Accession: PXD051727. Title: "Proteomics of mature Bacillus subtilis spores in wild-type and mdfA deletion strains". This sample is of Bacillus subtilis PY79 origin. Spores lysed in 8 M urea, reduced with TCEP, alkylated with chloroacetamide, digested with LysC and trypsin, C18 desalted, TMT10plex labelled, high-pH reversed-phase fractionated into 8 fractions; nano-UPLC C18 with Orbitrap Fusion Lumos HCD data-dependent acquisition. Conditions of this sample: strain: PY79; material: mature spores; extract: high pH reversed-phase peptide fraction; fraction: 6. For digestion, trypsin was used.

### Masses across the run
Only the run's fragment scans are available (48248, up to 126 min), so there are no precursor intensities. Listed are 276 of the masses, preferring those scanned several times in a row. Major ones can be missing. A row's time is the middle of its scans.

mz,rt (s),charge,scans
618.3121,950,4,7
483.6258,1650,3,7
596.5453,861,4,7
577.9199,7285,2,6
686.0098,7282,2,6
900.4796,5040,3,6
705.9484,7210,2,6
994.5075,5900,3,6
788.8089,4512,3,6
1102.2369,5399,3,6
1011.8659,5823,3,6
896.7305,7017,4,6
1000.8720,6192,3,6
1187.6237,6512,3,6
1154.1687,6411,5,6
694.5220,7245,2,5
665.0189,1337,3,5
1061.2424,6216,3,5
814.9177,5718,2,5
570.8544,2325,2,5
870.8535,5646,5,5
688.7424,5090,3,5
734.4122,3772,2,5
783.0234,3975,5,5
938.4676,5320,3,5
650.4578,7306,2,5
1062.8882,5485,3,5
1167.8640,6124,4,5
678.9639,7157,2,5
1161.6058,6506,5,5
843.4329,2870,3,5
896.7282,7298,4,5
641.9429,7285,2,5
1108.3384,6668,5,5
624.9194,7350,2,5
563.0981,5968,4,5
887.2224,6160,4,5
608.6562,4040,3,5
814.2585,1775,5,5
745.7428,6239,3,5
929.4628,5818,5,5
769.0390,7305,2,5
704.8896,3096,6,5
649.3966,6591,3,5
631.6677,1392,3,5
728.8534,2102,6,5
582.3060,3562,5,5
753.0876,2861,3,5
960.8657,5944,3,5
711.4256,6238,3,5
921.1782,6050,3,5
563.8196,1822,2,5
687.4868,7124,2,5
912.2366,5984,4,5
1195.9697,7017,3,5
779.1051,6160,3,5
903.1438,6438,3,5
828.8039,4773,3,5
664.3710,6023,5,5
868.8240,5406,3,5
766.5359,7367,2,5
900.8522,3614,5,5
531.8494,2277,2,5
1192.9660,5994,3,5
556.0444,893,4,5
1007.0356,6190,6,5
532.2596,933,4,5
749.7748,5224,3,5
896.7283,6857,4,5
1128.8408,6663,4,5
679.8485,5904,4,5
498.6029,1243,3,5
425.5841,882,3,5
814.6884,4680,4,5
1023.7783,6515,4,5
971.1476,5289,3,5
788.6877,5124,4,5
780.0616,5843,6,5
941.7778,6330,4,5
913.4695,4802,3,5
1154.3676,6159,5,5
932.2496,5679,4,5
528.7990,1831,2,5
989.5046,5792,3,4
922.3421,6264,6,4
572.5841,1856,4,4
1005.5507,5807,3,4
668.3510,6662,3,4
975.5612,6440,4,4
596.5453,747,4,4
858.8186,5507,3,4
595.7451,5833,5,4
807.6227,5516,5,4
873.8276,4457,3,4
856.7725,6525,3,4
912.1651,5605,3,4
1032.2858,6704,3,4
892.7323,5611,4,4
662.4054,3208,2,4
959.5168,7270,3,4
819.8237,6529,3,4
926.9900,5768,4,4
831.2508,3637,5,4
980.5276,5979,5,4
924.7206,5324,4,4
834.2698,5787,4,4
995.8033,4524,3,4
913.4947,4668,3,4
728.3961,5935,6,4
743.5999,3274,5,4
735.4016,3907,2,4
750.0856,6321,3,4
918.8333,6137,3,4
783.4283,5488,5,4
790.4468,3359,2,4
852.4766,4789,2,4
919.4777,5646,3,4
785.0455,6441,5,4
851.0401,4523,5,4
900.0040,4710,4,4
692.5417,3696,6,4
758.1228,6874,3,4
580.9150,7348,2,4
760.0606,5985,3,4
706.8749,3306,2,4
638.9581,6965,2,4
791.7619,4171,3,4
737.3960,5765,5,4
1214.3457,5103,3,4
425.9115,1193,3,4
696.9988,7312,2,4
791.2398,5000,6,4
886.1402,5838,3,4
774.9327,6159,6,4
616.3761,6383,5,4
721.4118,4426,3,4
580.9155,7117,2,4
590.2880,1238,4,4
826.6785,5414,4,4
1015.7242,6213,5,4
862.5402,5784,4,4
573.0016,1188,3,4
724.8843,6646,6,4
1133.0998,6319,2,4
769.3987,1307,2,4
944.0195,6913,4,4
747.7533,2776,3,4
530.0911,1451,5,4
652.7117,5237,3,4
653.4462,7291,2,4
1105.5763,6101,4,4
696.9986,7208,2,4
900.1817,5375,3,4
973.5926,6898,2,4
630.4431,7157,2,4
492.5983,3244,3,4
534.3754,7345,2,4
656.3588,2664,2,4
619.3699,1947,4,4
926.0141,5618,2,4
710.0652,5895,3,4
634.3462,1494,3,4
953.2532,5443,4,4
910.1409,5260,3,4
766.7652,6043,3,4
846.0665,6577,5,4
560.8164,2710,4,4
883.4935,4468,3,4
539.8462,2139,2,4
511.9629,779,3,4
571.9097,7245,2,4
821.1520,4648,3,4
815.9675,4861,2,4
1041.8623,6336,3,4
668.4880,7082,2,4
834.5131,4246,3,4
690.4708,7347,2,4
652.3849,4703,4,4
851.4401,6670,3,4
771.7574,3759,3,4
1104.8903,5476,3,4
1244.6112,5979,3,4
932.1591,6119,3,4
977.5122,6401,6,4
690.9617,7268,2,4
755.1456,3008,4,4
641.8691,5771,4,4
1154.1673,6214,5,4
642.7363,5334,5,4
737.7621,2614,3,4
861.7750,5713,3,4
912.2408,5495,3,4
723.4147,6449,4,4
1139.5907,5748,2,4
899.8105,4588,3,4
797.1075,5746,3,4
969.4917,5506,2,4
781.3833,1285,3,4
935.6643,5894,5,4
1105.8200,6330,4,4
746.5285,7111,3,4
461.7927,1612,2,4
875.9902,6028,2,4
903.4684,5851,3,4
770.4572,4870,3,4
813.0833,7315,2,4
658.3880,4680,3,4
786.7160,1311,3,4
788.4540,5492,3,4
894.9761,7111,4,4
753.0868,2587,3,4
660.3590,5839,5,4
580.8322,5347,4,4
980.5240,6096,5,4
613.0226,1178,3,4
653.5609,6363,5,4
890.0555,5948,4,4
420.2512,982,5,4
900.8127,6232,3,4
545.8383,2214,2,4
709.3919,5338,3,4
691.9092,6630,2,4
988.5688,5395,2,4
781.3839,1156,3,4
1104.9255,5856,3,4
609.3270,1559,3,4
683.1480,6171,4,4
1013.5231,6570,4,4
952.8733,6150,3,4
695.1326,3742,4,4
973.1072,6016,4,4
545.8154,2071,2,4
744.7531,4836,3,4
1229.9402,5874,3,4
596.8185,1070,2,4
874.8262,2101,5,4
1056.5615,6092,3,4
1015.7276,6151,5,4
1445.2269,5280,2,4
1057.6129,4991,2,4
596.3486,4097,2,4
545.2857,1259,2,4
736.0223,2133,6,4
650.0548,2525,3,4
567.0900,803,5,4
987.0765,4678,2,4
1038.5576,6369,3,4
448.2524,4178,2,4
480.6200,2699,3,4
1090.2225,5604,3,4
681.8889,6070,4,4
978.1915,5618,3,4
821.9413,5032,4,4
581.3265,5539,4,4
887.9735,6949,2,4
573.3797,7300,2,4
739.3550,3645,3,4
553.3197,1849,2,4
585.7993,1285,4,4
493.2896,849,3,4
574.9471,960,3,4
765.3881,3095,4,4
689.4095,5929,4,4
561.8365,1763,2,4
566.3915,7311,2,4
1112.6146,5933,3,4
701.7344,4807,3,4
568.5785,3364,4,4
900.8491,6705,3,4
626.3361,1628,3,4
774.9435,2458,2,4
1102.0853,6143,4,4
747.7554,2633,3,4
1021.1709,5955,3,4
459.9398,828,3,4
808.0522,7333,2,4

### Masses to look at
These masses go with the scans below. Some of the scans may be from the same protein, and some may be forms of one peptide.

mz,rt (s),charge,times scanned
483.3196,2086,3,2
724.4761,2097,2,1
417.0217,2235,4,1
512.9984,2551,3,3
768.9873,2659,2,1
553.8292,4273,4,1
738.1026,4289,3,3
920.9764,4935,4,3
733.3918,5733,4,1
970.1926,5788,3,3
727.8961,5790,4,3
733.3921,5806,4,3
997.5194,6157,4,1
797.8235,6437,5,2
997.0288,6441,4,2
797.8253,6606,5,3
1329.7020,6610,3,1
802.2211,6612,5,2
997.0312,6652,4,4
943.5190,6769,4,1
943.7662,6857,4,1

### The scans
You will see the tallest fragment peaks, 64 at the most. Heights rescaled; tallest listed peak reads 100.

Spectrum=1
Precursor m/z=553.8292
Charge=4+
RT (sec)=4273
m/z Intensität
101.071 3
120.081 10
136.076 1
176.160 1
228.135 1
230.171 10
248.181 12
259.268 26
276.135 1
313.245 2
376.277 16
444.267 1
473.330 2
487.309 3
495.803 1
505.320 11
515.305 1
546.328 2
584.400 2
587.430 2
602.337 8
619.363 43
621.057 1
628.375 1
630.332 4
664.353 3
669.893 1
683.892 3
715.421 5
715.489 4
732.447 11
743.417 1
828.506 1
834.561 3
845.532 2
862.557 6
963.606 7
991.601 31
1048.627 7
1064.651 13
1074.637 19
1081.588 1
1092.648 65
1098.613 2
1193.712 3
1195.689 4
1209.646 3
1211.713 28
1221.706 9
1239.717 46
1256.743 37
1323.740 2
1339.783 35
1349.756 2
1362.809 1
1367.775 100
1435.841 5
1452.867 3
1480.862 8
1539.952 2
Candidate: [+229.1629]-K[+229.1629]QFETFQILNEK[+229.1629]
Confidence in the match: 99%
Source protein: Pyruvate dehydrogenase E1 component subunit alpha (pdhA, P21881)
Fragment assignments: 101.07 (immonium Q), 120.08 (immonium F), 228.14 (int. LN), 230.17 (cleaved tag), 276.14 (int. QF), 376.28 (y1+), 487.31 (y2-H2O+), 505.32 (y2+), 587.43 (b1+), 602.34 (y3-NH3+), 619.36 (y3+), 715.42 (y4-NH3+), 715.49 (b2+), 732.45 (y4+), 828.51 (y5-NH3+), 834.56 (a3+), 845.53 (y5+), 862.56 (b3+), 963.61 (a4+), 991.60 (b4+), 1064.65 (a5+), 1074.64 (b5-H2O+), 1092.65 (b5+), 1221.71 (y8+), 1239.72 (b6+), 1339.78 (a7+), 1349.76 (b7-H2O+), 1367.78 (b7+), 1452.87 (a8+), 1480.86 (b8+)

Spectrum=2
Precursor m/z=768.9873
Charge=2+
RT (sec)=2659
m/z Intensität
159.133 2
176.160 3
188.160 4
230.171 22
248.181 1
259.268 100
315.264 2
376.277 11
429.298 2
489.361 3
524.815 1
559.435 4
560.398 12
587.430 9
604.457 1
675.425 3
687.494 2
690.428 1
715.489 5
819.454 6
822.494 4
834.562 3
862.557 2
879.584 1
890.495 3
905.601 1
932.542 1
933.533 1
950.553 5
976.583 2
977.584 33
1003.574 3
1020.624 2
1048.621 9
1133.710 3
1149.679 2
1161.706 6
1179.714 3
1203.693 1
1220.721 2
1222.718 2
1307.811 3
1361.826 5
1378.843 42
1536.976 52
Candidate: [+229.1629]-K[+229.1629]QFDAIK[+229.1629]
Confidence in the match: 99%
Source protein: Pyruvate dehydrogenase E1 component subunit alpha (pdhA, P21881)
Fragment assignments: 230.17 (cleaved tag), 376.28 (y1+), 489.36 (y2+), 524.82 (b5++), 559.44 (a1+), 560.40 (y3+), 587.43 (b1+), 675.43 (y4+), 687.49 (a2+), 715.49 (b2+), 822.49 (y5+), 834.56 (a3+), 862.56 (b3+), 932.54 (y6-H2O+), 933.53 (y6-NH3+), 950.55 (y6+), 977.58 (b4+), 1020.62 (a5+), 1048.62 (b5+), 1133.71 (a6+), 1161.71 (b6+), 1536.98 (precursor+)

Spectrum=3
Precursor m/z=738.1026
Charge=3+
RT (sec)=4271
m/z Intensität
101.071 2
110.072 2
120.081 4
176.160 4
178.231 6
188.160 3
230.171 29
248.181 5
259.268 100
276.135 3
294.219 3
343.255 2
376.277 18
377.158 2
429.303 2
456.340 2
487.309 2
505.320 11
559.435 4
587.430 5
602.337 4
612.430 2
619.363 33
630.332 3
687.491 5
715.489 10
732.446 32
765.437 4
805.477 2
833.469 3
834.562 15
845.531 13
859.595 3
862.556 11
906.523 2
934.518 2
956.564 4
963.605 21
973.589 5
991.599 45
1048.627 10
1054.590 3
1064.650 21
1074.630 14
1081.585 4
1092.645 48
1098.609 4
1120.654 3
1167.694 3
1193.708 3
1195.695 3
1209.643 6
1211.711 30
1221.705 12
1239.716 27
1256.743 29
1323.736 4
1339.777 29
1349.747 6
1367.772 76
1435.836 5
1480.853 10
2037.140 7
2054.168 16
The same neutral mass as scan 1, in a different charge state and at about the same time. Shared peaks include scan 1's b7+, b8+, y1+, y2+, y3+, y4+, y5+ and y8+.
Candidate: [+229.1629]-K[+229.1629]QFETFQILNEK[+229.1629]
Confidence in the match: 99%
Source protein: Pyruvate dehydrogenase E1 component subunit alpha (pdhA, P21881)
Fragment assignments: 101.07 (immonium Q), 120.08 (immonium F), 230.17 (cleaved tag), 276.14 (int. QF), 294.22 (b1++), 376.28 (y1+), 487.31 (y2-H2O+), 505.32 (y2+), 559.44 (a1+), 587.43 (b1+), 602.34 (y3-NH3+), 619.36 (y3+), 687.49 (a2+), 715.49 (b2+), 732.45 (y4+), 834.56 (a3+), 845.53 (y5+), 862.56 (b3+), 956.56 (y6-NH3+), 963.61 (a4+), 973.59 (y6+), 991.60 (b4+), 1064.65 (a5+), 1074.63 (b5-H2O+), 1092.65 (b5+), 1120.65 (y7+), 1221.71 (y8+), 1239.72 (b6+), 1339.78 (a7+), 1367.77 (b7+), 1480.85 (b8+)

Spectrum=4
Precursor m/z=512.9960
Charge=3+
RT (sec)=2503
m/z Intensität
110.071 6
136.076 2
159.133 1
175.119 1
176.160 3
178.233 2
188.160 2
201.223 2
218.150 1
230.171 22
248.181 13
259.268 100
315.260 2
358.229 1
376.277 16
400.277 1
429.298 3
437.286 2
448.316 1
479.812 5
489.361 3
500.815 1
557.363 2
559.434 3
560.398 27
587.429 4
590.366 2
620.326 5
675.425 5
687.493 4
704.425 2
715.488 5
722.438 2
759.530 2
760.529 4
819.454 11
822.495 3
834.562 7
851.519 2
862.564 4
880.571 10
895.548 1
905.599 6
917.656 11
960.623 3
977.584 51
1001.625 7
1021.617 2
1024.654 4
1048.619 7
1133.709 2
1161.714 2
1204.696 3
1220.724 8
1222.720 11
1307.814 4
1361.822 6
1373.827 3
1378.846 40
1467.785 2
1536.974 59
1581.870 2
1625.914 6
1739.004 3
The same neutral mass as scan 2, in a different charge state, but 3 min earlier. Shared peaks include that scan's b4+, b5+, b6+, y1+, y2+, y3+, y4+ and y5+.
Candidate: [+229.1629]-K[+229.1629]QFDAIK[+229.1629]
Confidence in the match: 99%
Source protein: Pyruvate dehydrogenase E1 component subunit alpha (pdhA, P21881)
Fragment assignments: 230.17 (cleaved tag), 376.28 (y1+), 489.36 (y2+), 559.43 (a1+), 560.40 (y3+), 587.43 (b1+), 675.43 (y4+), 687.49 (a2+), 715.49 (b2+), 822.50 (y5+), 834.56 (a3+), 862.56 (b3+), 977.58 (b4+), 1048.62 (b5+), 1133.71 (a6+), 1161.71 (b6+), 1536.97 (precursor+)

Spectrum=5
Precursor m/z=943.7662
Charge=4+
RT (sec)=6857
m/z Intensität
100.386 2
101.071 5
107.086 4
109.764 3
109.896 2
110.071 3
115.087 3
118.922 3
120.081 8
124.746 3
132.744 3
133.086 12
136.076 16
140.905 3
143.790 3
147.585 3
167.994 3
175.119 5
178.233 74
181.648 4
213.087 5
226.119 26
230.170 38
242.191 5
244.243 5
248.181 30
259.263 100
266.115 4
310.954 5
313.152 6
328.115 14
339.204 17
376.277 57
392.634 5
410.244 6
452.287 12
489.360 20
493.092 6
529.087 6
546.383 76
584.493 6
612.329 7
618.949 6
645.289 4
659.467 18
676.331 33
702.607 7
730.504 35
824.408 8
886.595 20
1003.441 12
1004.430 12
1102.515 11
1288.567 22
Candidate: [+229.1629]-GNQM[+15.9949]PDDVN[+0.9840]ALSPQIIIGAQYIQTAGVALGLK[+229.1629] picked at isotope +1
Confidence in the match: 85%
Source protein: Pyruvate dehydrogenase E1 component subunit alpha (pdhA, P21881)
Fragment assignments: 101.07 (immonium Q), 136.08 (immonium Y), 230.17 (cleaved tag), 313.15 (int. SPQ), 328.12 (int. PDD), 339.20 (int. PQI), 376.28 (y1+), 452.29 (int. PQII), 489.36 (y2+), 546.38 (y3+), 612.33 (b4-CH4SO+), 659.47 (y4+), 676.33 (b4+), 730.50 (y5+), 824.41 (b6-CH4SO+), 886.60 (y7+), 1003.44 (b7+), 1102.52 (b8+), 1288.57 (b10+)

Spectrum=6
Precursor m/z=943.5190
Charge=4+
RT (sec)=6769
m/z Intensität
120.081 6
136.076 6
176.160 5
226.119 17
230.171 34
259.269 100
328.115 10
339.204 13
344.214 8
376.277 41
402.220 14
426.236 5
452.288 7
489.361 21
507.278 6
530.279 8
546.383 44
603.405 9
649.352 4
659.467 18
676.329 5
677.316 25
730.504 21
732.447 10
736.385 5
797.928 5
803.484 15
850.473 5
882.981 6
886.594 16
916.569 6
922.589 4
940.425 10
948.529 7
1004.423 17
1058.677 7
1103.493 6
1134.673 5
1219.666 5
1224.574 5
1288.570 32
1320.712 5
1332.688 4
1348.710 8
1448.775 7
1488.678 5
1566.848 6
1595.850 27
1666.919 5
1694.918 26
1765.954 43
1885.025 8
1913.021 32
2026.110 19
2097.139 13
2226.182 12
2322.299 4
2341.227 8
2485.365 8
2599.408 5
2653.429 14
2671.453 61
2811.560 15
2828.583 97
Candidate: [+229.1629]-GN[+0.9840]QM[+15.9949]PDDVNALSPQIIIGAQYIQTAGVALGLK[+229.1629]
Confidence in the match: 45%
Close rivals: [+229.1629]-GN[+0.9840]QM[+15.9949]PDDVNALSPQIIIGAQYIQTAGVALGIK[+229.1629] (confidence 45%)
Source protein: Pyruvate dehydrogenase E1 component subunit alpha (pdhA, P21881)
Fragment assignments (first sequence): 136.08 (immonium Y), 230.17 (cleaved tag), 328.12 (int. PDD), 339.20 (int. PQI), 376.28 (y1+), 402.22 (b2+), 426.24 (int. LSPQ), 452.29 (int. PQII), 489.36 (y2+), 530.28 (b3+), 546.38 (y3+), 659.47 (y4+), 677.32 (b4+), 730.50 (y5+), 886.59 (y7+), 940.43 (b7-CH4SO+), 1004.42 (b7+), 1058.68 (y9+), 1103.49 (b8+), 1224.57 (b10-CH4SO+), 1288.57 (b10+), 1488.68 (b12+)

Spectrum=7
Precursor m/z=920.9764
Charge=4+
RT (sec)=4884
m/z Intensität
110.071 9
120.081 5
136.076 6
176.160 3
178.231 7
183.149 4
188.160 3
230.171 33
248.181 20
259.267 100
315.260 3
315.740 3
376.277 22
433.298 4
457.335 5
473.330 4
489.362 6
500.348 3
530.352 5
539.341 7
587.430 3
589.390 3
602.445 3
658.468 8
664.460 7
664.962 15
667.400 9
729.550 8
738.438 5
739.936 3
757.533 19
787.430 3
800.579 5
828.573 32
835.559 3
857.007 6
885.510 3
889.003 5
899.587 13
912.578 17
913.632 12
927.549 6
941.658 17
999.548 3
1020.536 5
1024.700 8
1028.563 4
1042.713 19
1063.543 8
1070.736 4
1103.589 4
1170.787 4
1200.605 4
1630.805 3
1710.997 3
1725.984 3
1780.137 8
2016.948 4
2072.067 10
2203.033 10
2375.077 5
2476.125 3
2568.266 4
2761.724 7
Candidate: [+229.1629]-K[+229.1629]AVAITYTGDGGASQGDFYEGINFAGAYK[+229.1629] with a sodium ion in place of a proton (+21.982 Da) (unlocalised)
Confidence in the match: 90%
Source protein: Pyruvate dehydrogenase E1 component subunit alpha (pdhA, P21881)
Fragment assignments: 120.08 (immonium F), 136.08 (immonium Y), 230.17 (cleaved tag), 376.28 (y1+), 539.34 (y2+), 587.43 (b1+), 658.47 (b2+), 667.40 (y4+), 738.44 (y5+), 739.94 (b10++), 757.53 (b3+), 800.58 (a4+), 828.57 (b4+), 885.51 (y6+), 941.66 (b5+), 999.55 (y7+), 1024.70 (b6-H2O+), 1042.71 (b6+), 2203.03 (y19+), 2375.08 (y21+), 2476.13 (y22+)

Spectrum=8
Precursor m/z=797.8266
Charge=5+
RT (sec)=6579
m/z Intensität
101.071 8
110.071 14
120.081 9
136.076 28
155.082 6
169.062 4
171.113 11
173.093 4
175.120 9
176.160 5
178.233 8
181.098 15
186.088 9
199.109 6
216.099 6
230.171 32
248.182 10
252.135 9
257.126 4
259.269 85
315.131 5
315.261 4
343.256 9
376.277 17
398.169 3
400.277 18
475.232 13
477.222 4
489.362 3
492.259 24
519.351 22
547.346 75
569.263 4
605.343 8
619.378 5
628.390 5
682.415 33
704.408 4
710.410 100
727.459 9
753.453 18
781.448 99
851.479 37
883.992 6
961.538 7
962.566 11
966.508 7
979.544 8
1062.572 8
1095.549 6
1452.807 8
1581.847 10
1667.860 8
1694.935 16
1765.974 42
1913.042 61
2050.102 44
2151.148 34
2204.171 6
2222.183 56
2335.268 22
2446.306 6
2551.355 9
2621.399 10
Candidate: [+229.1629]-LGFYAPTAGQEASQIATHFALEK[+229.1629]EDFVLPGYR
Confidence in the match: 99%
Source protein: Pyruvate dehydrogenase E1 component subunit alpha (pdhA, P21881)
Fragment assignments: 101.07 (immonium Q), 110.07 (immonium H), 120.08 (immonium F), 136.08 (immonium Y), 155.08 (int. PG), 171.11 (int. PT-CO), 173.09 (int. TA), 175.12 (y1+), 181.10 (int. PT-H2O), 186.09 (int. GQ), 199.11 (int. PT), 216.10 (int. SQ), 230.17 (cleaved tag), 257.13 (int. AGQ), 315.13 (int. GQE), 315.26 (a1+), 343.26 (b1+), 400.28 (b2+), 475.23 (y4-NH3+), 492.26 (y4+), 519.35 (a3+), 547.35 (b3+), 605.34 (y5+), 682.42 (a4+), 704.41 (y6+), 710.41 (b4+), 753.45 (a5+), 781.45 (b5+), 851.48 (y7+), 961.54 (b7-H2O+), 966.51 (y8+), 979.54 (b7+), 1095.55 (y9+), 1452.81 (y10+), 1581.85 (y11+), 1694.94 (y12+), 1765.97 (y13+), 1913.04 (y14+), 2050.10 (y15+), 2151.15 (y16+), 2204.17 (y17-H2O+), 2222.18 (y17+), 2335.27 (y18+), 2446.31 (y19-NH3+), 2621.40 (y21+)

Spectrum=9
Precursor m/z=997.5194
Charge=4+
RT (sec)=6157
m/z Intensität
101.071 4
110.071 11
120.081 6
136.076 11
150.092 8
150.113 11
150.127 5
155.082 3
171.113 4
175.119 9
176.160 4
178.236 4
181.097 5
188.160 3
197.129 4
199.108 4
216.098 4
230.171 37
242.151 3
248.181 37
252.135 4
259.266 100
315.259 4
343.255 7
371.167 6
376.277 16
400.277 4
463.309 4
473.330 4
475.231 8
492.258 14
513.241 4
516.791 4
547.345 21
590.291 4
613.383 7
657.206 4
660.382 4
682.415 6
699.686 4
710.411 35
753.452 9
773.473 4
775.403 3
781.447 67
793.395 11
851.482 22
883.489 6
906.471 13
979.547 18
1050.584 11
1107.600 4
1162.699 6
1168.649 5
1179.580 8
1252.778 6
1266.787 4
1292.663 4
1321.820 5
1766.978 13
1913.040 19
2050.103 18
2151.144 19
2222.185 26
Candidate: [+229.1629]-LGFYAPTAGQEASQ[+0.9840]IATHFALEK[+229.1629]EDFVLPGYR picked at isotope +1
Confidence in the match: 30%
Close rivals: [+229.1629]-LGFYAPTAGQ[+0.9840]EASQIATHFALEK[+229.1629]EDFVLPGYR picked at isotope +1 (confidence 30%); [+229.1629]-LGFYAPTAGQ[+0.9840]EASQ[+0.9840]IATHFALEK[+229.1629]EDFVLPGYR (confidence 25%)
Source protein: Pyruvate dehydrogenase E1 component subunit alpha (pdhA, P21881)
Fragment assignments (first sequence): 101.07 (immonium Q), 110.07 (immonium H), 120.08 (immonium F), 136.08 (immonium Y), 155.08 (int. PG), 171.11 (int. PT-CO), 175.12 (y1+), 181.10 (int. PT-H2O), 199.11 (int. PT), 230.17 (cleaved tag), 315.26 (a1+), 343.26 (b1+), 400.28 (b2+), 475.23 (y4-NH3+), 492.26 (y4+), 547.35 (b3+), 682.42 (a4+), 710.41 (b4+), 753.45 (a5+), 781.45 (b5+), 851.48 (y7+), 883.49 (y13++), 979.55 (b7+), 1050.58 (b8+), 1107.60 (b9+), 1913.04 (y14+), 2050.10 (y15+), 2151.14 (y16+), 2222.19 (y17+)

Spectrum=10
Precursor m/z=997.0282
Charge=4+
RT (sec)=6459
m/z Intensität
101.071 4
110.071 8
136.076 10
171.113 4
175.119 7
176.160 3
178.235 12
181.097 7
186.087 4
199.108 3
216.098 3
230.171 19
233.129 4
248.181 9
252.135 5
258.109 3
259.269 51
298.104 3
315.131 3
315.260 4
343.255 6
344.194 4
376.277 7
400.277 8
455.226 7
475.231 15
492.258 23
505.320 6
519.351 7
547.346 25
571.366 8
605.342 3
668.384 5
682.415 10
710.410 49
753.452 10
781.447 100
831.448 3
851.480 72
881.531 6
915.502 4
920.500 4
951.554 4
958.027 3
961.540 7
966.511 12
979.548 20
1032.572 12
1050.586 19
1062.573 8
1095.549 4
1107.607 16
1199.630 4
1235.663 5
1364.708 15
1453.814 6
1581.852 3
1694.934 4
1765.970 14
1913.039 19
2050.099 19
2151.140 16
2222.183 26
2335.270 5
Same neutral mass as scan 8, in a different charge state, but 2 min earlier. Recurring here: that scan's y11+, y12+, y13+, y14+, y15+, y16+, y17+ and y18+.
Candidate: [+229.1629]-LGFYAPTAGQEASQIATHFALEK[+229.1629]EDFVLPGYR
Confidence in the match: 99%
Source protein: Pyruvate dehydrogenase E1 component subunit alpha (pdhA, P21881)
Fragment assignments: 101.07 (immonium Q), 110.07 (immonium H), 136.08 (immonium Y), 171.11 (int. PT-CO), 175.12 (y1+), 181.10 (int. PT-H2O), 186.09 (int. GQ), 199.11 (int. PT), 216.10 (int. SQ), 230.17 (cleaved tag), 258.11 (int. QE), 315.13 (int. GQE), 315.26 (a1+), 343.26 (b1+), 344.19 (y6-NH3++), 400.28 (b2+), 455.23 (int. PTAGQ), 475.23 (y4-NH3+), 492.26 (y4+), 519.35 (a3+), 547.35 (b3+), 605.34 (y5+), 682.42 (a4+), 710.41 (b4+), 753.45 (a5+), 781.45 (b5+), 851.48 (y7+), 951.55 (a7+), 961.54 (b7-H2O+), 966.51 (y8+), 979.55 (b7+), 1032.57 (b8-H2O+), 1050.59 (b8+), 1095.55 (y9+), 1107.61 (b9+), 1235.66 (b10+), 1364.71 (b11+), 1581.85 (y11+), 1694.93 (y12+), 1765.97 (y13+), 1913.04 (y14+), 2050.10 (y15+), 2151.14 (y16+), 2222.18 (y17+), 2335.27 (y18+)

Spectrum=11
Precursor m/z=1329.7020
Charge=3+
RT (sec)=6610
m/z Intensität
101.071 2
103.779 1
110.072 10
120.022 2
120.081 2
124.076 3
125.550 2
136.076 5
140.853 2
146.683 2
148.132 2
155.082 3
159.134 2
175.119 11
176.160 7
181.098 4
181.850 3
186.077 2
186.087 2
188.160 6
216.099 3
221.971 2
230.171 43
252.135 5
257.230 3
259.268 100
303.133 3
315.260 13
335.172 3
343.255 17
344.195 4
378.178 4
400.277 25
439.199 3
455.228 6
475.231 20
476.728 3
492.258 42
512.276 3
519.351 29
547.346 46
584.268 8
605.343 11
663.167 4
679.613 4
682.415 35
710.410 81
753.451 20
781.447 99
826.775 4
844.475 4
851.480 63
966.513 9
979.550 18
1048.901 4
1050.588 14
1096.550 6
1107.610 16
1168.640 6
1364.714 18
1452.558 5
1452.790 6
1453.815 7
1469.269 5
Candidate: [+229.1629]-LGFYAPTAGQEASQIATHFALEK[+229.1629]EDFVLPGYR picked at isotope +2
Confidence in the match: 85%
Source protein: Pyruvate dehydrogenase E1 component subunit alpha (pdhA, P21881)
Fragment assignments: 101.07 (immonium Q), 110.07 (immonium H), 120.08 (immonium F), 136.08 (immonium Y), 155.08 (int. PG), 175.12 (y1+), 186.09 (int. GQ), 216.10 (int. SQ), 230.17 (cleaved tag), 315.26 (a1+), 343.26 (b1+), 344.20 (y6-NH3++), 378.18 (y3-NH3+), 400.28 (b2+), 439.20 (int. GFYA), 455.23 (int. PTAGQ), 475.23 (y4-NH3+), 492.26 (y4+), 519.35 (a3+), 547.35 (b3+), 584.27 (int. PTAGQE), 605.34 (y5+), 682.42 (a4+), 710.41 (b4+), 753.45 (a5+), 781.45 (b5+), 851.48 (y7+), 966.51 (y8+), 979.55 (b7+), 1050.59 (b8+), 1107.61 (b9+), 1364.71 (b11+)

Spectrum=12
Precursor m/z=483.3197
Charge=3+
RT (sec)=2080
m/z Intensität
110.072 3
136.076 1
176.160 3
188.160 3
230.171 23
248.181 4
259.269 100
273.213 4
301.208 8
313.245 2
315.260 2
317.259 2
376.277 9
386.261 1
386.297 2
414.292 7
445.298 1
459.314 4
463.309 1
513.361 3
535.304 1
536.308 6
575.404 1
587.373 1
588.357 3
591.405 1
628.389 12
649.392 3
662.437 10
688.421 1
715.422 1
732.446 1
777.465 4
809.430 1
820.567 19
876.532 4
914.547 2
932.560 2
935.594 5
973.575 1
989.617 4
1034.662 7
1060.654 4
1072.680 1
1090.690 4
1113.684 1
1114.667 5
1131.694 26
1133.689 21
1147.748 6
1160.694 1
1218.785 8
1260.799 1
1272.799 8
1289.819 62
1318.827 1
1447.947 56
Candidate: [+229.1629]-AIVDSK[+229.1629]K[+229.1629]
Confidence in the match: 99%
Source protein: Pyruvate dehydrogenase E1 component subunit alpha (pdhA, P21881)
Fragment assignments: 230.17 (cleaved tag), 273.21 (a1+), 301.21 (b1+), 376.28 (y1+), 386.30 (a2+), 414.29 (b2+), 513.36 (b3+), 628.39 (b4+), 715.42 (b5+), 820.57 (y3+), 935.59 (y4+), 1034.66 (y5+), 1072.68 (b6+), 1147.75 (y6+), 1447.95 (precursor+)

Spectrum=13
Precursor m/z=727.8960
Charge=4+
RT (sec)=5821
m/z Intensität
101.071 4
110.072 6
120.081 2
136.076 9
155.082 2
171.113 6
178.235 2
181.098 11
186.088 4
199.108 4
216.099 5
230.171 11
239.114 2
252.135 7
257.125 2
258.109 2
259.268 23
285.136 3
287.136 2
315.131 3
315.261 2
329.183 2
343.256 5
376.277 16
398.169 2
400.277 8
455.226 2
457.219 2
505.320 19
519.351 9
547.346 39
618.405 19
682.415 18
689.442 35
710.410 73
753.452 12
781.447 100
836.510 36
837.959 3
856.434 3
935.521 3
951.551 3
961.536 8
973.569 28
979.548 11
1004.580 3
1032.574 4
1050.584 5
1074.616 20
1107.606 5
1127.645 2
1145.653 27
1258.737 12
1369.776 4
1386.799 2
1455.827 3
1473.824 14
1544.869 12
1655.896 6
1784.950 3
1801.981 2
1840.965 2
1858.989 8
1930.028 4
Relative to scan 10, the neutral mass is about 1076.53 Da lighter. The peaks in common include that scan's b1+, b2+, b3+, b4+, b5+, b7+, b8+ and b9+. Shifted by that mass: that scan's y11+ to 505.32 (y2+ here), y12+ to 618.41 (y3+ here), y13+ to 689.44 (y4+ here), y14+ to 836.51 (y5+ here), y15+ to 973.57 (y6+ here).
Candidate: [+229.1629]-LGFYAPTAGQEASQIATHFALEK[+229.1629]
Confidence in the match: 99%
Source protein: Pyruvate dehydrogenase E1 component subunit alpha (pdhA, P21881)
Fragment assignments: 101.07 (immonium Q), 110.07 (immonium H), 120.08 (immonium F), 136.08 (immonium Y), 171.11 (int. PT-CO), 181.10 (int. PT-H2O), 186.09 (int. GQ), 199.11 (int. PT), 216.10 (int. SQ), 230.17 (cleaved tag), 239.11 (int. TH), 257.13 (int. AGQ), 258.11 (int. QE), 285.14 (int. HF), 287.14 (int. ASQ), 315.13 (int. GQE), 315.26 (a1+), 329.18 (int. SQI), 343.26 (b1+), 376.28 (y1+), 400.28 (b2+), 455.23 (int. PTAGQ), 457.22 (int. ATHF), 505.32 (y2+), 519.35 (a3+), 547.35 (b3+), 618.41 (y3+), 682.42 (a4+), 689.44 (y4+), 710.41 (b4+), 753.45 (a5+), 781.45 (b5+), 836.51 (y5+), 951.55 (a7+), 961.54 (b7-H2O+), 973.57 (y6+), 979.55 (b7+), 1032.57 (b8-H2O+), 1050.58 (b8+), 1074.62 (y7+), 1107.61 (b9+), 1127.65 (y8-H2O+), 1145.65 (y8+), 1258.74 (y9+), 1369.78 (y10-NH3+), 1386.80 (y10+), 1455.83 (y11-H2O+), 1473.82 (y11+), 1544.87 (y12+), 1655.90 (y13-H2O+), 1784.95 (y14-NH3+), 1801.98 (y14+), 1858.99 (y15+), 1930.03 (y16+)

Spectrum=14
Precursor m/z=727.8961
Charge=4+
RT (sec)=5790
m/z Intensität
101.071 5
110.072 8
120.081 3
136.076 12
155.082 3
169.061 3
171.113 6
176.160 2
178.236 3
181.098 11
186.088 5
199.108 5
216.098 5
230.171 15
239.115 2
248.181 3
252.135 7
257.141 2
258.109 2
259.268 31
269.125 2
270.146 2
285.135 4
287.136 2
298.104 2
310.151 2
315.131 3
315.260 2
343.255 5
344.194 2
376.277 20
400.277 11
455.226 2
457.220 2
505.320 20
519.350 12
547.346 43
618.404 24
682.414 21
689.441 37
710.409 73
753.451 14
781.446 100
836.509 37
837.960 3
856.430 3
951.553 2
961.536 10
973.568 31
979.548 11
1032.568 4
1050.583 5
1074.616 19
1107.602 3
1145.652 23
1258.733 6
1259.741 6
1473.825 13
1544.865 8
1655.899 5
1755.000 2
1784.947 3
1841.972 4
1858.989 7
The same precursor as scan 13. The peaks in common include scan 13's y5+, y6+, y7+, y8+, y9+, y11+, y12+ and y15+.
Candidate: [+229.1629]-LGFYAPTAGQEASQIATHFALEK[+229.1629]
Confidence in the match: 99%
Source protein: Pyruvate dehydrogenase E1 component subunit alpha (pdhA, P21881)
Fragment assignments: 101.07 (immonium Q), 110.07 (immonium H), 120.08 (immonium F), 136.08 (immonium Y), 171.11 (int. PT-CO), 181.10 (int. PT-H2O), 186.09 (int. GQ), 199.11 (int. PT), 216.10 (int. SQ), 230.17 (cleaved tag), 239.12 (int. TH), 252.14 (int. APT-H2O), 257.14 (int. HF-CO), 258.11 (int. QE), 269.13 (int. ASQ-H2O), 270.15 (int. APT), 285.14 (int. HF), 287.14 (int. ASQ), 310.15 (int. ATH), 315.13 (int. GQE), 315.26 (a1+), 343.26 (b1+), 376.28 (y1+), 400.28 (b2+), 455.23 (int. PTAGQ), 457.22 (int. ATHF), 505.32 (y2+), 519.35 (a3+), 547.35 (b3+), 618.40 (y3+), 682.41 (a4+), 689.44 (y4+), 710.41 (b4+), 753.45 (a5+), 781.45 (b5+), 836.51 (y5+), 951.55 (a7+), 961.54 (b7-H2O+), 973.57 (y6+), 979.55 (b7+), 1032.57 (b8-H2O+), 1050.58 (b8+), 1074.62 (y7+), 1107.60 (b9+), 1145.65 (y8+), 1258.73 (y9+), 1259.74 (y9+ M+1), 1473.83 (y11+), 1544.87 (y12+), 1655.90 (y13-H2O+), 1784.95 (y14-NH3+), 1841.97 (y15-NH3+), 1858.99 (y15+)

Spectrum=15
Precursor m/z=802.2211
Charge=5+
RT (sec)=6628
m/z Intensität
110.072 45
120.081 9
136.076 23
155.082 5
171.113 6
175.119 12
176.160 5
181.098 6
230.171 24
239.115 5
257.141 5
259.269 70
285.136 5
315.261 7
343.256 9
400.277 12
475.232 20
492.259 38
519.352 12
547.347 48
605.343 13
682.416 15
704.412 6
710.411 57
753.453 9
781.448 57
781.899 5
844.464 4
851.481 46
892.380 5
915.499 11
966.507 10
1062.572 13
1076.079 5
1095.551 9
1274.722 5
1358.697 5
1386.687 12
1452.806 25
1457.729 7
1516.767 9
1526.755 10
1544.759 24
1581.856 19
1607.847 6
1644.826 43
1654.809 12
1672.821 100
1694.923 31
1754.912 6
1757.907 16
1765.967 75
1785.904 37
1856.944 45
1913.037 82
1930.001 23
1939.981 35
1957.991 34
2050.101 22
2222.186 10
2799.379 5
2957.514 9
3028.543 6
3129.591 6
Against scan 8, this peptide measures about 21.97 Da heavier. Shared peaks include that scan's y9+, y10+, y11+, y12+, y13+, y14+, y15+ and y17+.
Candidate: [+229.1629]-LGFYAPTAGQEASQIATHFALEK[+229.1629]EDFVLPGYR + a sodium ion in place of a proton (+21.982 Da) (site open)
Confidence in the match: 90%
Source protein: Pyruvate dehydrogenase E1 component subunit alpha (pdhA, P21881)
Fragment assignments: 110.07 (immonium H), 120.08 (immonium F), 136.08 (immonium Y), 155.08 (int. PG), 175.12 (y1+), 230.17 (cleaved tag), 239.12 (int. TH), 257.14 (int. HF-CO), 285.14 (int. HF), 315.26 (a1+), 343.26 (b1+), 400.28 (b2+), 475.23 (y4-NH3+), 492.26 (y4+), 519.35 (a3+), 547.35 (b3+), 605.34 (y5+), 682.42 (a4+), 704.41 (y6+), 710.41 (b4+), 753.45 (a5+), 781.45 (b5+), 851.48 (y7+), 966.51 (y8+), 1076.08 (y16++), 1095.55 (y9+), 1358.70 (a11+), 1386.69 (b11+), 1452.81 (y10+), 1457.73 (b12+), 1516.77 (a13+), 1526.76 (b13-H2O+), 1544.76 (b13+), 1581.86 (y11+), 1644.83 (a14+), 1654.81 (b14-H2O+), 1672.82 (b14+), 1694.92 (y12+), 1757.91 (a15+), 1765.97 (y13+), 1785.90 (b15+), 1856.94 (b16+), 1913.04 (y14+), 1930.00 (a17+), 1939.98 (b17-H2O+), 1957.99 (b17+), 2050.10 (y15+), 2222.19 (y17+), 2957.51 (y24+), 3028.54 (y25+), 3129.59 (y26+)

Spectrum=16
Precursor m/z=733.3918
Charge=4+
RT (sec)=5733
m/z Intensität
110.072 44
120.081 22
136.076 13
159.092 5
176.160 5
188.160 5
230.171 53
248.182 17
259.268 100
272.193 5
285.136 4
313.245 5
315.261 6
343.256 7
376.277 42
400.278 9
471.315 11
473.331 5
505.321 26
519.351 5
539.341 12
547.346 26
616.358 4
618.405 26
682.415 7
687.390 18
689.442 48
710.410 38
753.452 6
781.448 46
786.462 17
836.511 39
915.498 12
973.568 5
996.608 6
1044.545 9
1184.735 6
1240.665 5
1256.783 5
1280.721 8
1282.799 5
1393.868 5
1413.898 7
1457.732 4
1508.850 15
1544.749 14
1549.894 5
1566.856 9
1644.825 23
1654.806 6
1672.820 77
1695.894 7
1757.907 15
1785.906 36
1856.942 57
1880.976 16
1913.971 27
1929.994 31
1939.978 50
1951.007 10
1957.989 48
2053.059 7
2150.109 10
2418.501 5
Relative to scan 14, the neutral mass is about 21.98 Da heavier. Shared peaks include scan 14's b4+, b5+, y1+, y2+, y3+, y4+, y5+ and y6+. Moved by the same mass: that scan's y15+ to 1880.98.
Candidate: [+229.1629]-LGFYAPTAGQEASQIATHFALEK[+229.1629] plus a sodium ion in place of a proton (+21.982 Da), site not determined
Confidence in the match: 90%
Source protein: Pyruvate dehydrogenase E1 component subunit alpha (pdhA, P21881)
Fragment assignments: 110.07 (immonium H), 120.08 (immonium F), 136.08 (immonium Y), 230.17 (cleaved tag), 285.14 (int. HF), 315.26 (a1+), 343.26 (b1+), 376.28 (y1+), 400.28 (b2+), 505.32 (y2+), 519.35 (a3+), 547.35 (b3+), 618.41 (y3+), 682.42 (a4+), 689.44 (y4+), 710.41 (b4+), 753.45 (a5+), 781.45 (b5+), 836.51 (y5+), 973.57 (y6+), 1457.73 (b12+), 1544.75 (b13+), 1644.83 (a14+), 1654.81 (b14-H2O+), 1672.82 (b14+), 1695.89 (y13+), 1757.91 (a15+), 1785.91 (b15+), 1856.94 (b16+), 1880.98 (y15+), 1929.99 (a17+), 1939.98 (b17-H2O+), 1957.99 (b17+), 2053.06 (y17+), 2150.11 (y18+)

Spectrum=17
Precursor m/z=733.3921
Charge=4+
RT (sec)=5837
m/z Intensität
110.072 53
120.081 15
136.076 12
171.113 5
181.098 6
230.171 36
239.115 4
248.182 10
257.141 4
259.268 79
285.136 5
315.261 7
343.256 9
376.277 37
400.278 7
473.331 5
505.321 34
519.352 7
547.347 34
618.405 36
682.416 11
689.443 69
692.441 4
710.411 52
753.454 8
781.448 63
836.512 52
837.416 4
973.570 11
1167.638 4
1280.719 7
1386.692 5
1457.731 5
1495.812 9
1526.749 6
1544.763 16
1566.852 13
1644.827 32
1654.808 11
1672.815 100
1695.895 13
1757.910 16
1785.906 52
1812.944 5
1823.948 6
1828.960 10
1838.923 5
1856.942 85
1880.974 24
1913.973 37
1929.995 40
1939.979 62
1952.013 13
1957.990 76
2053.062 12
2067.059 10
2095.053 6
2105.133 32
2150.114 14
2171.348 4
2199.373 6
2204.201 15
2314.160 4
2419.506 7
The same precursor as scan 16, but 2 min later. Shared peaks include that scan's y3+, y4+, y5+, y6+, y13+, y15+, y17+ and y18+.
Candidate: [+229.1629]-LGFYAPTAGQEASQIATHFALEK[+229.1629] with a sodium ion in place of a proton (+21.982 Da) (unlocalised)
Confidence in the match: 90%
Source protein: Pyruvate dehydrogenase E1 component subunit alpha (pdhA, P21881)
Fragment assignments: 110.07 (immonium H), 120.08 (immonium F), 136.08 (immonium Y), 230.17 (cleaved tag), 239.12 (int. TH), 257.14 (int. HF-CO), 285.14 (int. HF), 315.26 (a1+), 343.26 (b1+), 376.28 (y1+), 400.28 (b2+), 505.32 (y2+), 519.35 (a3+), 547.35 (b3+), 618.41 (y3+), 682.42 (a4+), 689.44 (y4+), 710.41 (b4+), 753.45 (a5+), 781.45 (b5+), 836.51 (y5+), 973.57 (y6+), 1386.69 (b11+), 1457.73 (b12+), 1526.75 (b13-H2O+), 1544.76 (b13+), 1644.83 (a14+), 1654.81 (b14-H2O+), 1672.82 (b14+), 1695.90 (y13+), 1757.91 (a15+), 1785.91 (b15+), 1823.95 (y14+), 1828.96 (a16+), 1838.92 (b16-H2O+), 1856.94 (b16+), 1880.97 (y15+), 1930.00 (a17+), 1939.98 (b17-H2O+), 1952.01 (y16+), 1957.99 (b17+), 2053.06 (y17+), 2067.06 (a18+), 2095.05 (b18+), 2150.11 (y18+)

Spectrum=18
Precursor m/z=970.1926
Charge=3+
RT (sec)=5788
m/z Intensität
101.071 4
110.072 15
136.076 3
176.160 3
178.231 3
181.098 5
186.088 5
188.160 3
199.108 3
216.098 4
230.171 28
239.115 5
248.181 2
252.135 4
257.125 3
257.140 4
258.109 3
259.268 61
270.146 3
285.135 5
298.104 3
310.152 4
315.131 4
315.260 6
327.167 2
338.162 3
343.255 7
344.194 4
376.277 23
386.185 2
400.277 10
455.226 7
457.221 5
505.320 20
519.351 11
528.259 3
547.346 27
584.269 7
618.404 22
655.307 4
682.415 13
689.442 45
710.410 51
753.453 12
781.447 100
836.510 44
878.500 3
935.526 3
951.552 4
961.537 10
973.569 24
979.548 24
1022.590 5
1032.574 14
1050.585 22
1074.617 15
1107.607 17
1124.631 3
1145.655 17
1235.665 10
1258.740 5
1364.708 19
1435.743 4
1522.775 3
The same neutral mass as scan 14, at another charge and at about the same time. The peaks in common include scan 14's y2+, y3+, y4+, y5+, y6+, y7+, y8+ and y9+.
Candidate: [+229.1629]-LGFYAPTAGQEASQIATHFALEK[+229.1629]
Confidence in the match: 99%
Source protein: Pyruvate dehydrogenase E1 component subunit alpha (pdhA, P21881)
Fragment assignments: 101.07 (immonium Q), 110.07 (immonium H), 136.08 (immonium Y), 181.10 (int. PT-H2O), 186.09 (int. GQ), 199.11 (int. PT), 216.10 (int. SQ), 230.17 (cleaved tag), 239.12 (int. TH), 252.14 (int. APT-H2O), 257.13 (int. AGQ), 257.14 (int. HF-CO), 258.11 (int. QE), 270.15 (int. APT), 285.14 (int. HF), 310.15 (int. ATH), 315.13 (int. GQE), 315.26 (a1+), 327.17 (int. PTAG), 343.26 (b1+), 376.28 (y1+), 386.19 (int. THF), 400.28 (b2+), 455.23 (int. PTAGQ), 457.22 (int. ATHF), 505.32 (y2+), 519.35 (a3+), 547.35 (b3+), 584.27 (int. PTAGQE), 618.40 (y3+), 682.42 (a4+), 689.44 (y4+), 710.41 (b4+), 753.45 (a5+), 781.45 (b5+), 836.51 (y5+), 878.50 (b6+), 951.55 (a7+), 961.54 (b7-H2O+), 973.57 (y6+), 979.55 (b7+), 1022.59 (a8+), 1032.57 (b8-H2O+), 1050.59 (b8+), 1074.62 (y7+), 1107.61 (b9+), 1145.66 (y8+), 1235.67 (b10+), 1258.74 (y9+), 1364.71 (b11+), 1435.74 (b12+), 1522.78 (b13+)

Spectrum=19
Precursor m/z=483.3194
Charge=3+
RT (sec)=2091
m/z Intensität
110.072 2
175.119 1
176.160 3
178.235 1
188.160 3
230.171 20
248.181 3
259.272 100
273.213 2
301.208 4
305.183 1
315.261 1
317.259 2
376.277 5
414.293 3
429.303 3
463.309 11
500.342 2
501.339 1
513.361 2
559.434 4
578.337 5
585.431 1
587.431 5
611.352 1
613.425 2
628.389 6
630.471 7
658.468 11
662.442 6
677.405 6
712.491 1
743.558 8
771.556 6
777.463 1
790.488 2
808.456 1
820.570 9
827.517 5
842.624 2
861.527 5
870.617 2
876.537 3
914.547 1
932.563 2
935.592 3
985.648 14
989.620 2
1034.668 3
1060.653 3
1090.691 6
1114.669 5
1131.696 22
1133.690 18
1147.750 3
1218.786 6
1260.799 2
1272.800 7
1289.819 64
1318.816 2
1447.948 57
Candidate: [+229.1629]-K[+229.1629]AIVDSK[+229.1629]
Confidence in the match: 99%
Source protein: Pyruvate dehydrogenase E1 component subunit alpha (pdhA, P21881)
Fragment assignments: 230.17 (cleaved tag), 376.28 (y1+), 463.31 (y2+), 559.43 (a1+), 578.34 (y3+), 587.43 (b1+), 630.47 (a2+), 658.47 (b2+), 677.41 (y4+), 743.56 (a3+), 771.56 (b3+), 790.49 (y5+), 842.62 (a4+), 861.53 (y6+), 870.62 (b4+), 985.65 (b5+), 1447.95 (precursor+)

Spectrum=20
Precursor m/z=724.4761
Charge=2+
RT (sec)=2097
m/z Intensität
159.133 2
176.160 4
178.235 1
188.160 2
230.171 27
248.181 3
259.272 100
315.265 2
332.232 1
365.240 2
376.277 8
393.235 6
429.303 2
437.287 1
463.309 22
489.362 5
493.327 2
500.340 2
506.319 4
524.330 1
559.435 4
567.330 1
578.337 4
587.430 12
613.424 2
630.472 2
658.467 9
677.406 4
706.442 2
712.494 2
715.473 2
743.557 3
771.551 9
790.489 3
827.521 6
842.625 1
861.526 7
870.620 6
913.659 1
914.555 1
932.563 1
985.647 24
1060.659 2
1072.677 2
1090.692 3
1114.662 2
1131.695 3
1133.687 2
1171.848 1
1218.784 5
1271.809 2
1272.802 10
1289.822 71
Same neutral mass as scan 19, in a different charge state and at about the same time. Shared peaks include scan 19's b4+, b5+, y1+, y2+, y3+, y4+, y5+ and y6+.
Candidate: [+229.1629]-K[+229.1629]AIVDSK[+229.1629]
Confidence in the match: 99%
Source protein: Pyruvate dehydrogenase E1 component subunit alpha (pdhA, P21881)
Fragment assignments: 230.17 (cleaved tag), 376.28 (y1+), 463.31 (y2+), 493.33 (b5++), 559.44 (a1+), 578.34 (y3+), 587.43 (b1+), 630.47 (a2+), 658.47 (b2+), 677.41 (y4+), 715.47 (precursor-H2O++), 743.56 (a3+), 771.55 (b3+), 790.49 (y5+), 842.63 (a4+), 861.53 (y6+), 870.62 (b4+), 985.65 (b5+), 1072.68 (b6+)

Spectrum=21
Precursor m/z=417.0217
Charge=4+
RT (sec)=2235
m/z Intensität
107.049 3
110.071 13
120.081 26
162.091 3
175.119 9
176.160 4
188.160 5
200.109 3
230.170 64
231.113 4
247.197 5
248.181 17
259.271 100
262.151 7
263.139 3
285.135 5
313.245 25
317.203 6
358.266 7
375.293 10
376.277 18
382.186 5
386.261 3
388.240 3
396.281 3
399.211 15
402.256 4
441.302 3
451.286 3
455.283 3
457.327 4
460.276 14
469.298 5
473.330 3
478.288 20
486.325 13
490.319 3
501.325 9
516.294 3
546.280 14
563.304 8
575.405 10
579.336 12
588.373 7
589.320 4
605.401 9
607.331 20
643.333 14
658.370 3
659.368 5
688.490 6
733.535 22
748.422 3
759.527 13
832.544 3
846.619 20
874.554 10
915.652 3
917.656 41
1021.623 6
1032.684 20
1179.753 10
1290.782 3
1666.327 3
Candidate: [+229.1629]-KQFDAIK[+229.1629]K[+229.1629]
Confidence in the match: 95%
Source protein: Pyruvate dehydrogenase E1 component subunit alpha (pdhA, P21881)
Fragment assignments: 120.08 (immonium F), 230.17 (cleaved tag), 317.20 (b3++), 358.27 (b1+), 376.28 (y1+), 469.30 (b2-NH3+), 486.33 (b2+), 605.40 (a3+), 733.54 (y2+), 748.42 (b4+), 846.62 (y3+), 917.66 (y4+), 1032.68 (y5+), 1179.75 (y6+), 1290.78 (y7-NH3+)

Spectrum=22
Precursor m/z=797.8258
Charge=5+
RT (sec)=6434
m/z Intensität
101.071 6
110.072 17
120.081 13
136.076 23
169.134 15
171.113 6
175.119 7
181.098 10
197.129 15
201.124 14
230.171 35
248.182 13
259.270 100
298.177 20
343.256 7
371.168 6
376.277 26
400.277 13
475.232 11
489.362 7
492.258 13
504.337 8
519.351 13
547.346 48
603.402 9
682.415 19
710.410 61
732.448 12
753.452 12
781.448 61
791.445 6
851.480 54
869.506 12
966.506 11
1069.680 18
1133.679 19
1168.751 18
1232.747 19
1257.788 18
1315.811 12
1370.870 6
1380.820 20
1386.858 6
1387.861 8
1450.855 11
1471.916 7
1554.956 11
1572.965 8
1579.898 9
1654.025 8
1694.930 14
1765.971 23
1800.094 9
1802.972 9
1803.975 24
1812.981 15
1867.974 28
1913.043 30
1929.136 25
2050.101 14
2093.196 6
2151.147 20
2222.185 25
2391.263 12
The same precursor as scan 8, but 2 min earlier. Recurring here: scan 8's y7+, y8+, y12+, y13+, y14+, y15+, y16+ and y17+.
Candidate: [+229.1629]-LGFYAPTAGQEASQIATHFALEK[+229.1629]EDFVLPGYR
Confidence in the match: 90%
Source protein: Pyruvate dehydrogenase E1 component subunit alpha (pdhA, P21881)
Fragment assignments: 101.07 (immonium Q), 110.07 (immonium H), 120.08 (immonium F), 136.08 (immonium Y), 175.12 (y1+), 230.17 (cleaved tag), 343.26 (b1+), 400.28 (b2+), 475.23 (y4-NH3+), 492.26 (y4+), 519.35 (a3+), 547.35 (b3+), 682.42 (a4+), 710.41 (b4+), 753.45 (a5+), 781.45 (b5+), 851.48 (y7+), 966.51 (y8+), 1694.93 (y12+), 1765.97 (y13+), 1913.04 (y14+), 2050.10 (y15+), 2151.15 (y16+), 2222.19 (y17+)

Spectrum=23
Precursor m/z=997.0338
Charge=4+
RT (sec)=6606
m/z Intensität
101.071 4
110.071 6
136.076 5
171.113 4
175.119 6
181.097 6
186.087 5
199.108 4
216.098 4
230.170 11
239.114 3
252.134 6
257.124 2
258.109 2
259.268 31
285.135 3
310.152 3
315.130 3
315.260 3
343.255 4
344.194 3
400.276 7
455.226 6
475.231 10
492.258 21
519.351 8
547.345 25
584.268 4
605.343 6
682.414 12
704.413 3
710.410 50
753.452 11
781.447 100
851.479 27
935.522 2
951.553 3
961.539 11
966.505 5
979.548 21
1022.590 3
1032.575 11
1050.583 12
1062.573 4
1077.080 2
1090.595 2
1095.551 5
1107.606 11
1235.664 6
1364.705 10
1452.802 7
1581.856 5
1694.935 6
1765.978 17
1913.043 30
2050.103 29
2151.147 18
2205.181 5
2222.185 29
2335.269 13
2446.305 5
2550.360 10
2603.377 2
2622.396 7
Same neutral mass as scan 8, in a different charge state and at about the same time. The peaks in common include that scan's y11+, y12+, y13+, y14+, y15+, y16+, y17+ and y18+.
Candidate: [+229.1629]-LGFYAPTAGQEASQIATHFALEK[+229.1629]EDFVLPGYR
Confidence in the match: 90%
Source protein: Pyruvate dehydrogenase E1 component subunit alpha (pdhA, P21881)
Fragment assignments: 101.07 (immonium Q), 110.07 (immonium H), 136.08 (immonium Y), 171.11 (int. PT-CO), 175.12 (y1+), 181.10 (int. PT-H2O), 186.09 (int. GQ), 199.11 (int. PT), 216.10 (int. SQ), 230.17 (cleaved tag), 239.11 (int. TH), 257.12 (int. AGQ), 258.11 (int. QE), 285.14 (int. HF), 310.15 (int. ATH), 315.13 (int. GQE), 315.26 (a1+), 343.26 (b1+), 344.19 (y6-NH3++), 400.28 (b2+), 455.23 (int. PTAGQ), 475.23 (y4-NH3+), 492.26 (y4+), 519.35 (a3+), 547.35 (b3+), 584.27 (int. PTAGQE), 605.34 (y5+), 682.41 (a4+), 704.41 (y6+), 710.41 (b4+), 753.45 (a5+), 781.45 (b5+), 851.48 (y7+), 951.55 (a7+), 961.54 (b7-H2O+), 966.51 (y8+), 979.55 (b7+), 1022.59 (a8+), 1032.58 (b8-H2O+), 1050.58 (b8+), 1095.55 (y9+), 1107.61 (b9+), 1235.66 (b10+), 1364.71 (b11+), 1452.80 (y10+), 1581.86 (y11+), 1694.94 (y12+), 1765.98 (y13+), 1913.04 (y14+), 2050.10 (y15+), 2151.15 (y16+), 2222.19 (y17+), 2335.27 (y18+), 2446.31 (y19-NH3+), 2550.36 (y20+), 2603.38 (y21-H2O+)

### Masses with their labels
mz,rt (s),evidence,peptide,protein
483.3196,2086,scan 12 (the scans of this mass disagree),[+229.1629]-AIVDSK[+229.1629]K[+229.1629],pdhA
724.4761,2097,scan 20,[+229.1629]-K[+229.1629]AIVDSK[+229.1629],pdhA
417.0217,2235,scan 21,[+229.1629]-KQFDAIK[+229.1629]K[+229.1629],pdhA
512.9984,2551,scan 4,[+229.1629]-K[+229.1629]QFDAIK[+229.1629],pdhA
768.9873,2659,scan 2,[+229.1629]-K[+229.1629]QFDAIK[+229.1629],pdhA
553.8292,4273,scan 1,[+229.1629]-K[+229.1629]QFETFQILNEK[+229.1629],pdhA
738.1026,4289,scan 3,[+229.1629]-K[+229.1629]QFETFQILNEK[+229.1629],pdhA
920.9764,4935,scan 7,[+229.1629]-K[+229.1629]AVAITYTGDGGASQGDFYEGINFAGAYK[+229.1629] with a sodium ion in place of a proton (+21.982 Da); the site is not settled,pdhA
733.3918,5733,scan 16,[+229.1629]-LGFYAPTAGQEASQIATHFALEK[+229.1629] with a sodium ion in place of a proton (+21.982 Da) (unlocalised),pdhA
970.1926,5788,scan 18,[+229.1629]-LGFYAPTAGQEASQIATHFALEK[+229.1629],pdhA
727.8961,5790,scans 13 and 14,[+229.1629]-LGFYAPTAGQEASQIATHFALEK[+229.1629],pdhA
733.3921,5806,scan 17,"[+229.1629]-LGFYAPTAGQEASQIATHFALEK[+229.1629] plus a sodium ion in place of a proton (+21.982 Da), site not determined",pdhA
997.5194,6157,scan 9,[+229.1629]-LGFYAPTAGQEASQ[+0.9840]IATHFALEK[+229.1629]EDFVLPGYR picked at isotope +1 (uncertain),pdhA
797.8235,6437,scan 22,[+229.1629]-LGFYAPTAGQEASQIATHFALEK[+229.1629]EDFVLPGYR,pdhA
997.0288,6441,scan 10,[+229.1629]-LGFYAPTAGQEASQIATHFALEK[+229.1629]EDFVLPGYR,pdhA
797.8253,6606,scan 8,[+229.1629]-LGFYAPTAGQEASQIATHFALEK[+229.1629]EDFVLPGYR,pdhA
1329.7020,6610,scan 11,[+229.1629]-LGFYAPTAGQEASQIATHFALEK[+229.1629]EDFVLPGYR picked at isotope +2,pdhA
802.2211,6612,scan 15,"[+229.1629]-LGFYAPTAGQEASQIATHFALEK[+229.1629]EDFVLPGYR plus a sodium ion in place of a proton (+21.982 Da), site not determined",pdhA
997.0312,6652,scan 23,[+229.1629]-LGFYAPTAGQEASQIATHFALEK[+229.1629]EDFVLPGYR,pdhA
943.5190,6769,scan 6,[+229.1629]-GN[+0.9840]QM[+15.9949]PDDVNALSPQIIIGAQYIQTAGVALGLK[+229.1629] (I or L uncertain),pdhA
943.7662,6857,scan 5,[+229.1629]-GNQM[+15.9949]PDDVN[+0.9840]ALSPQIIIGAQYIQTAGVALGLK[+229.1629] picked at isotope +1,pdhA

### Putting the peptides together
- Scans 1, 2, 3, 4, 5, 6, 7, 8, 9, 10, 11, 12, 13, 14, 15, 16, 17, 18, 19, 20, 21, 22 and 23: 9 peptides of Pyruvate dehydrogenase E1 component subunit alpha (pdhA, P21881). These scans cover residues 7-32, 75-106, 131-162 and 167-195 of its 371 residues.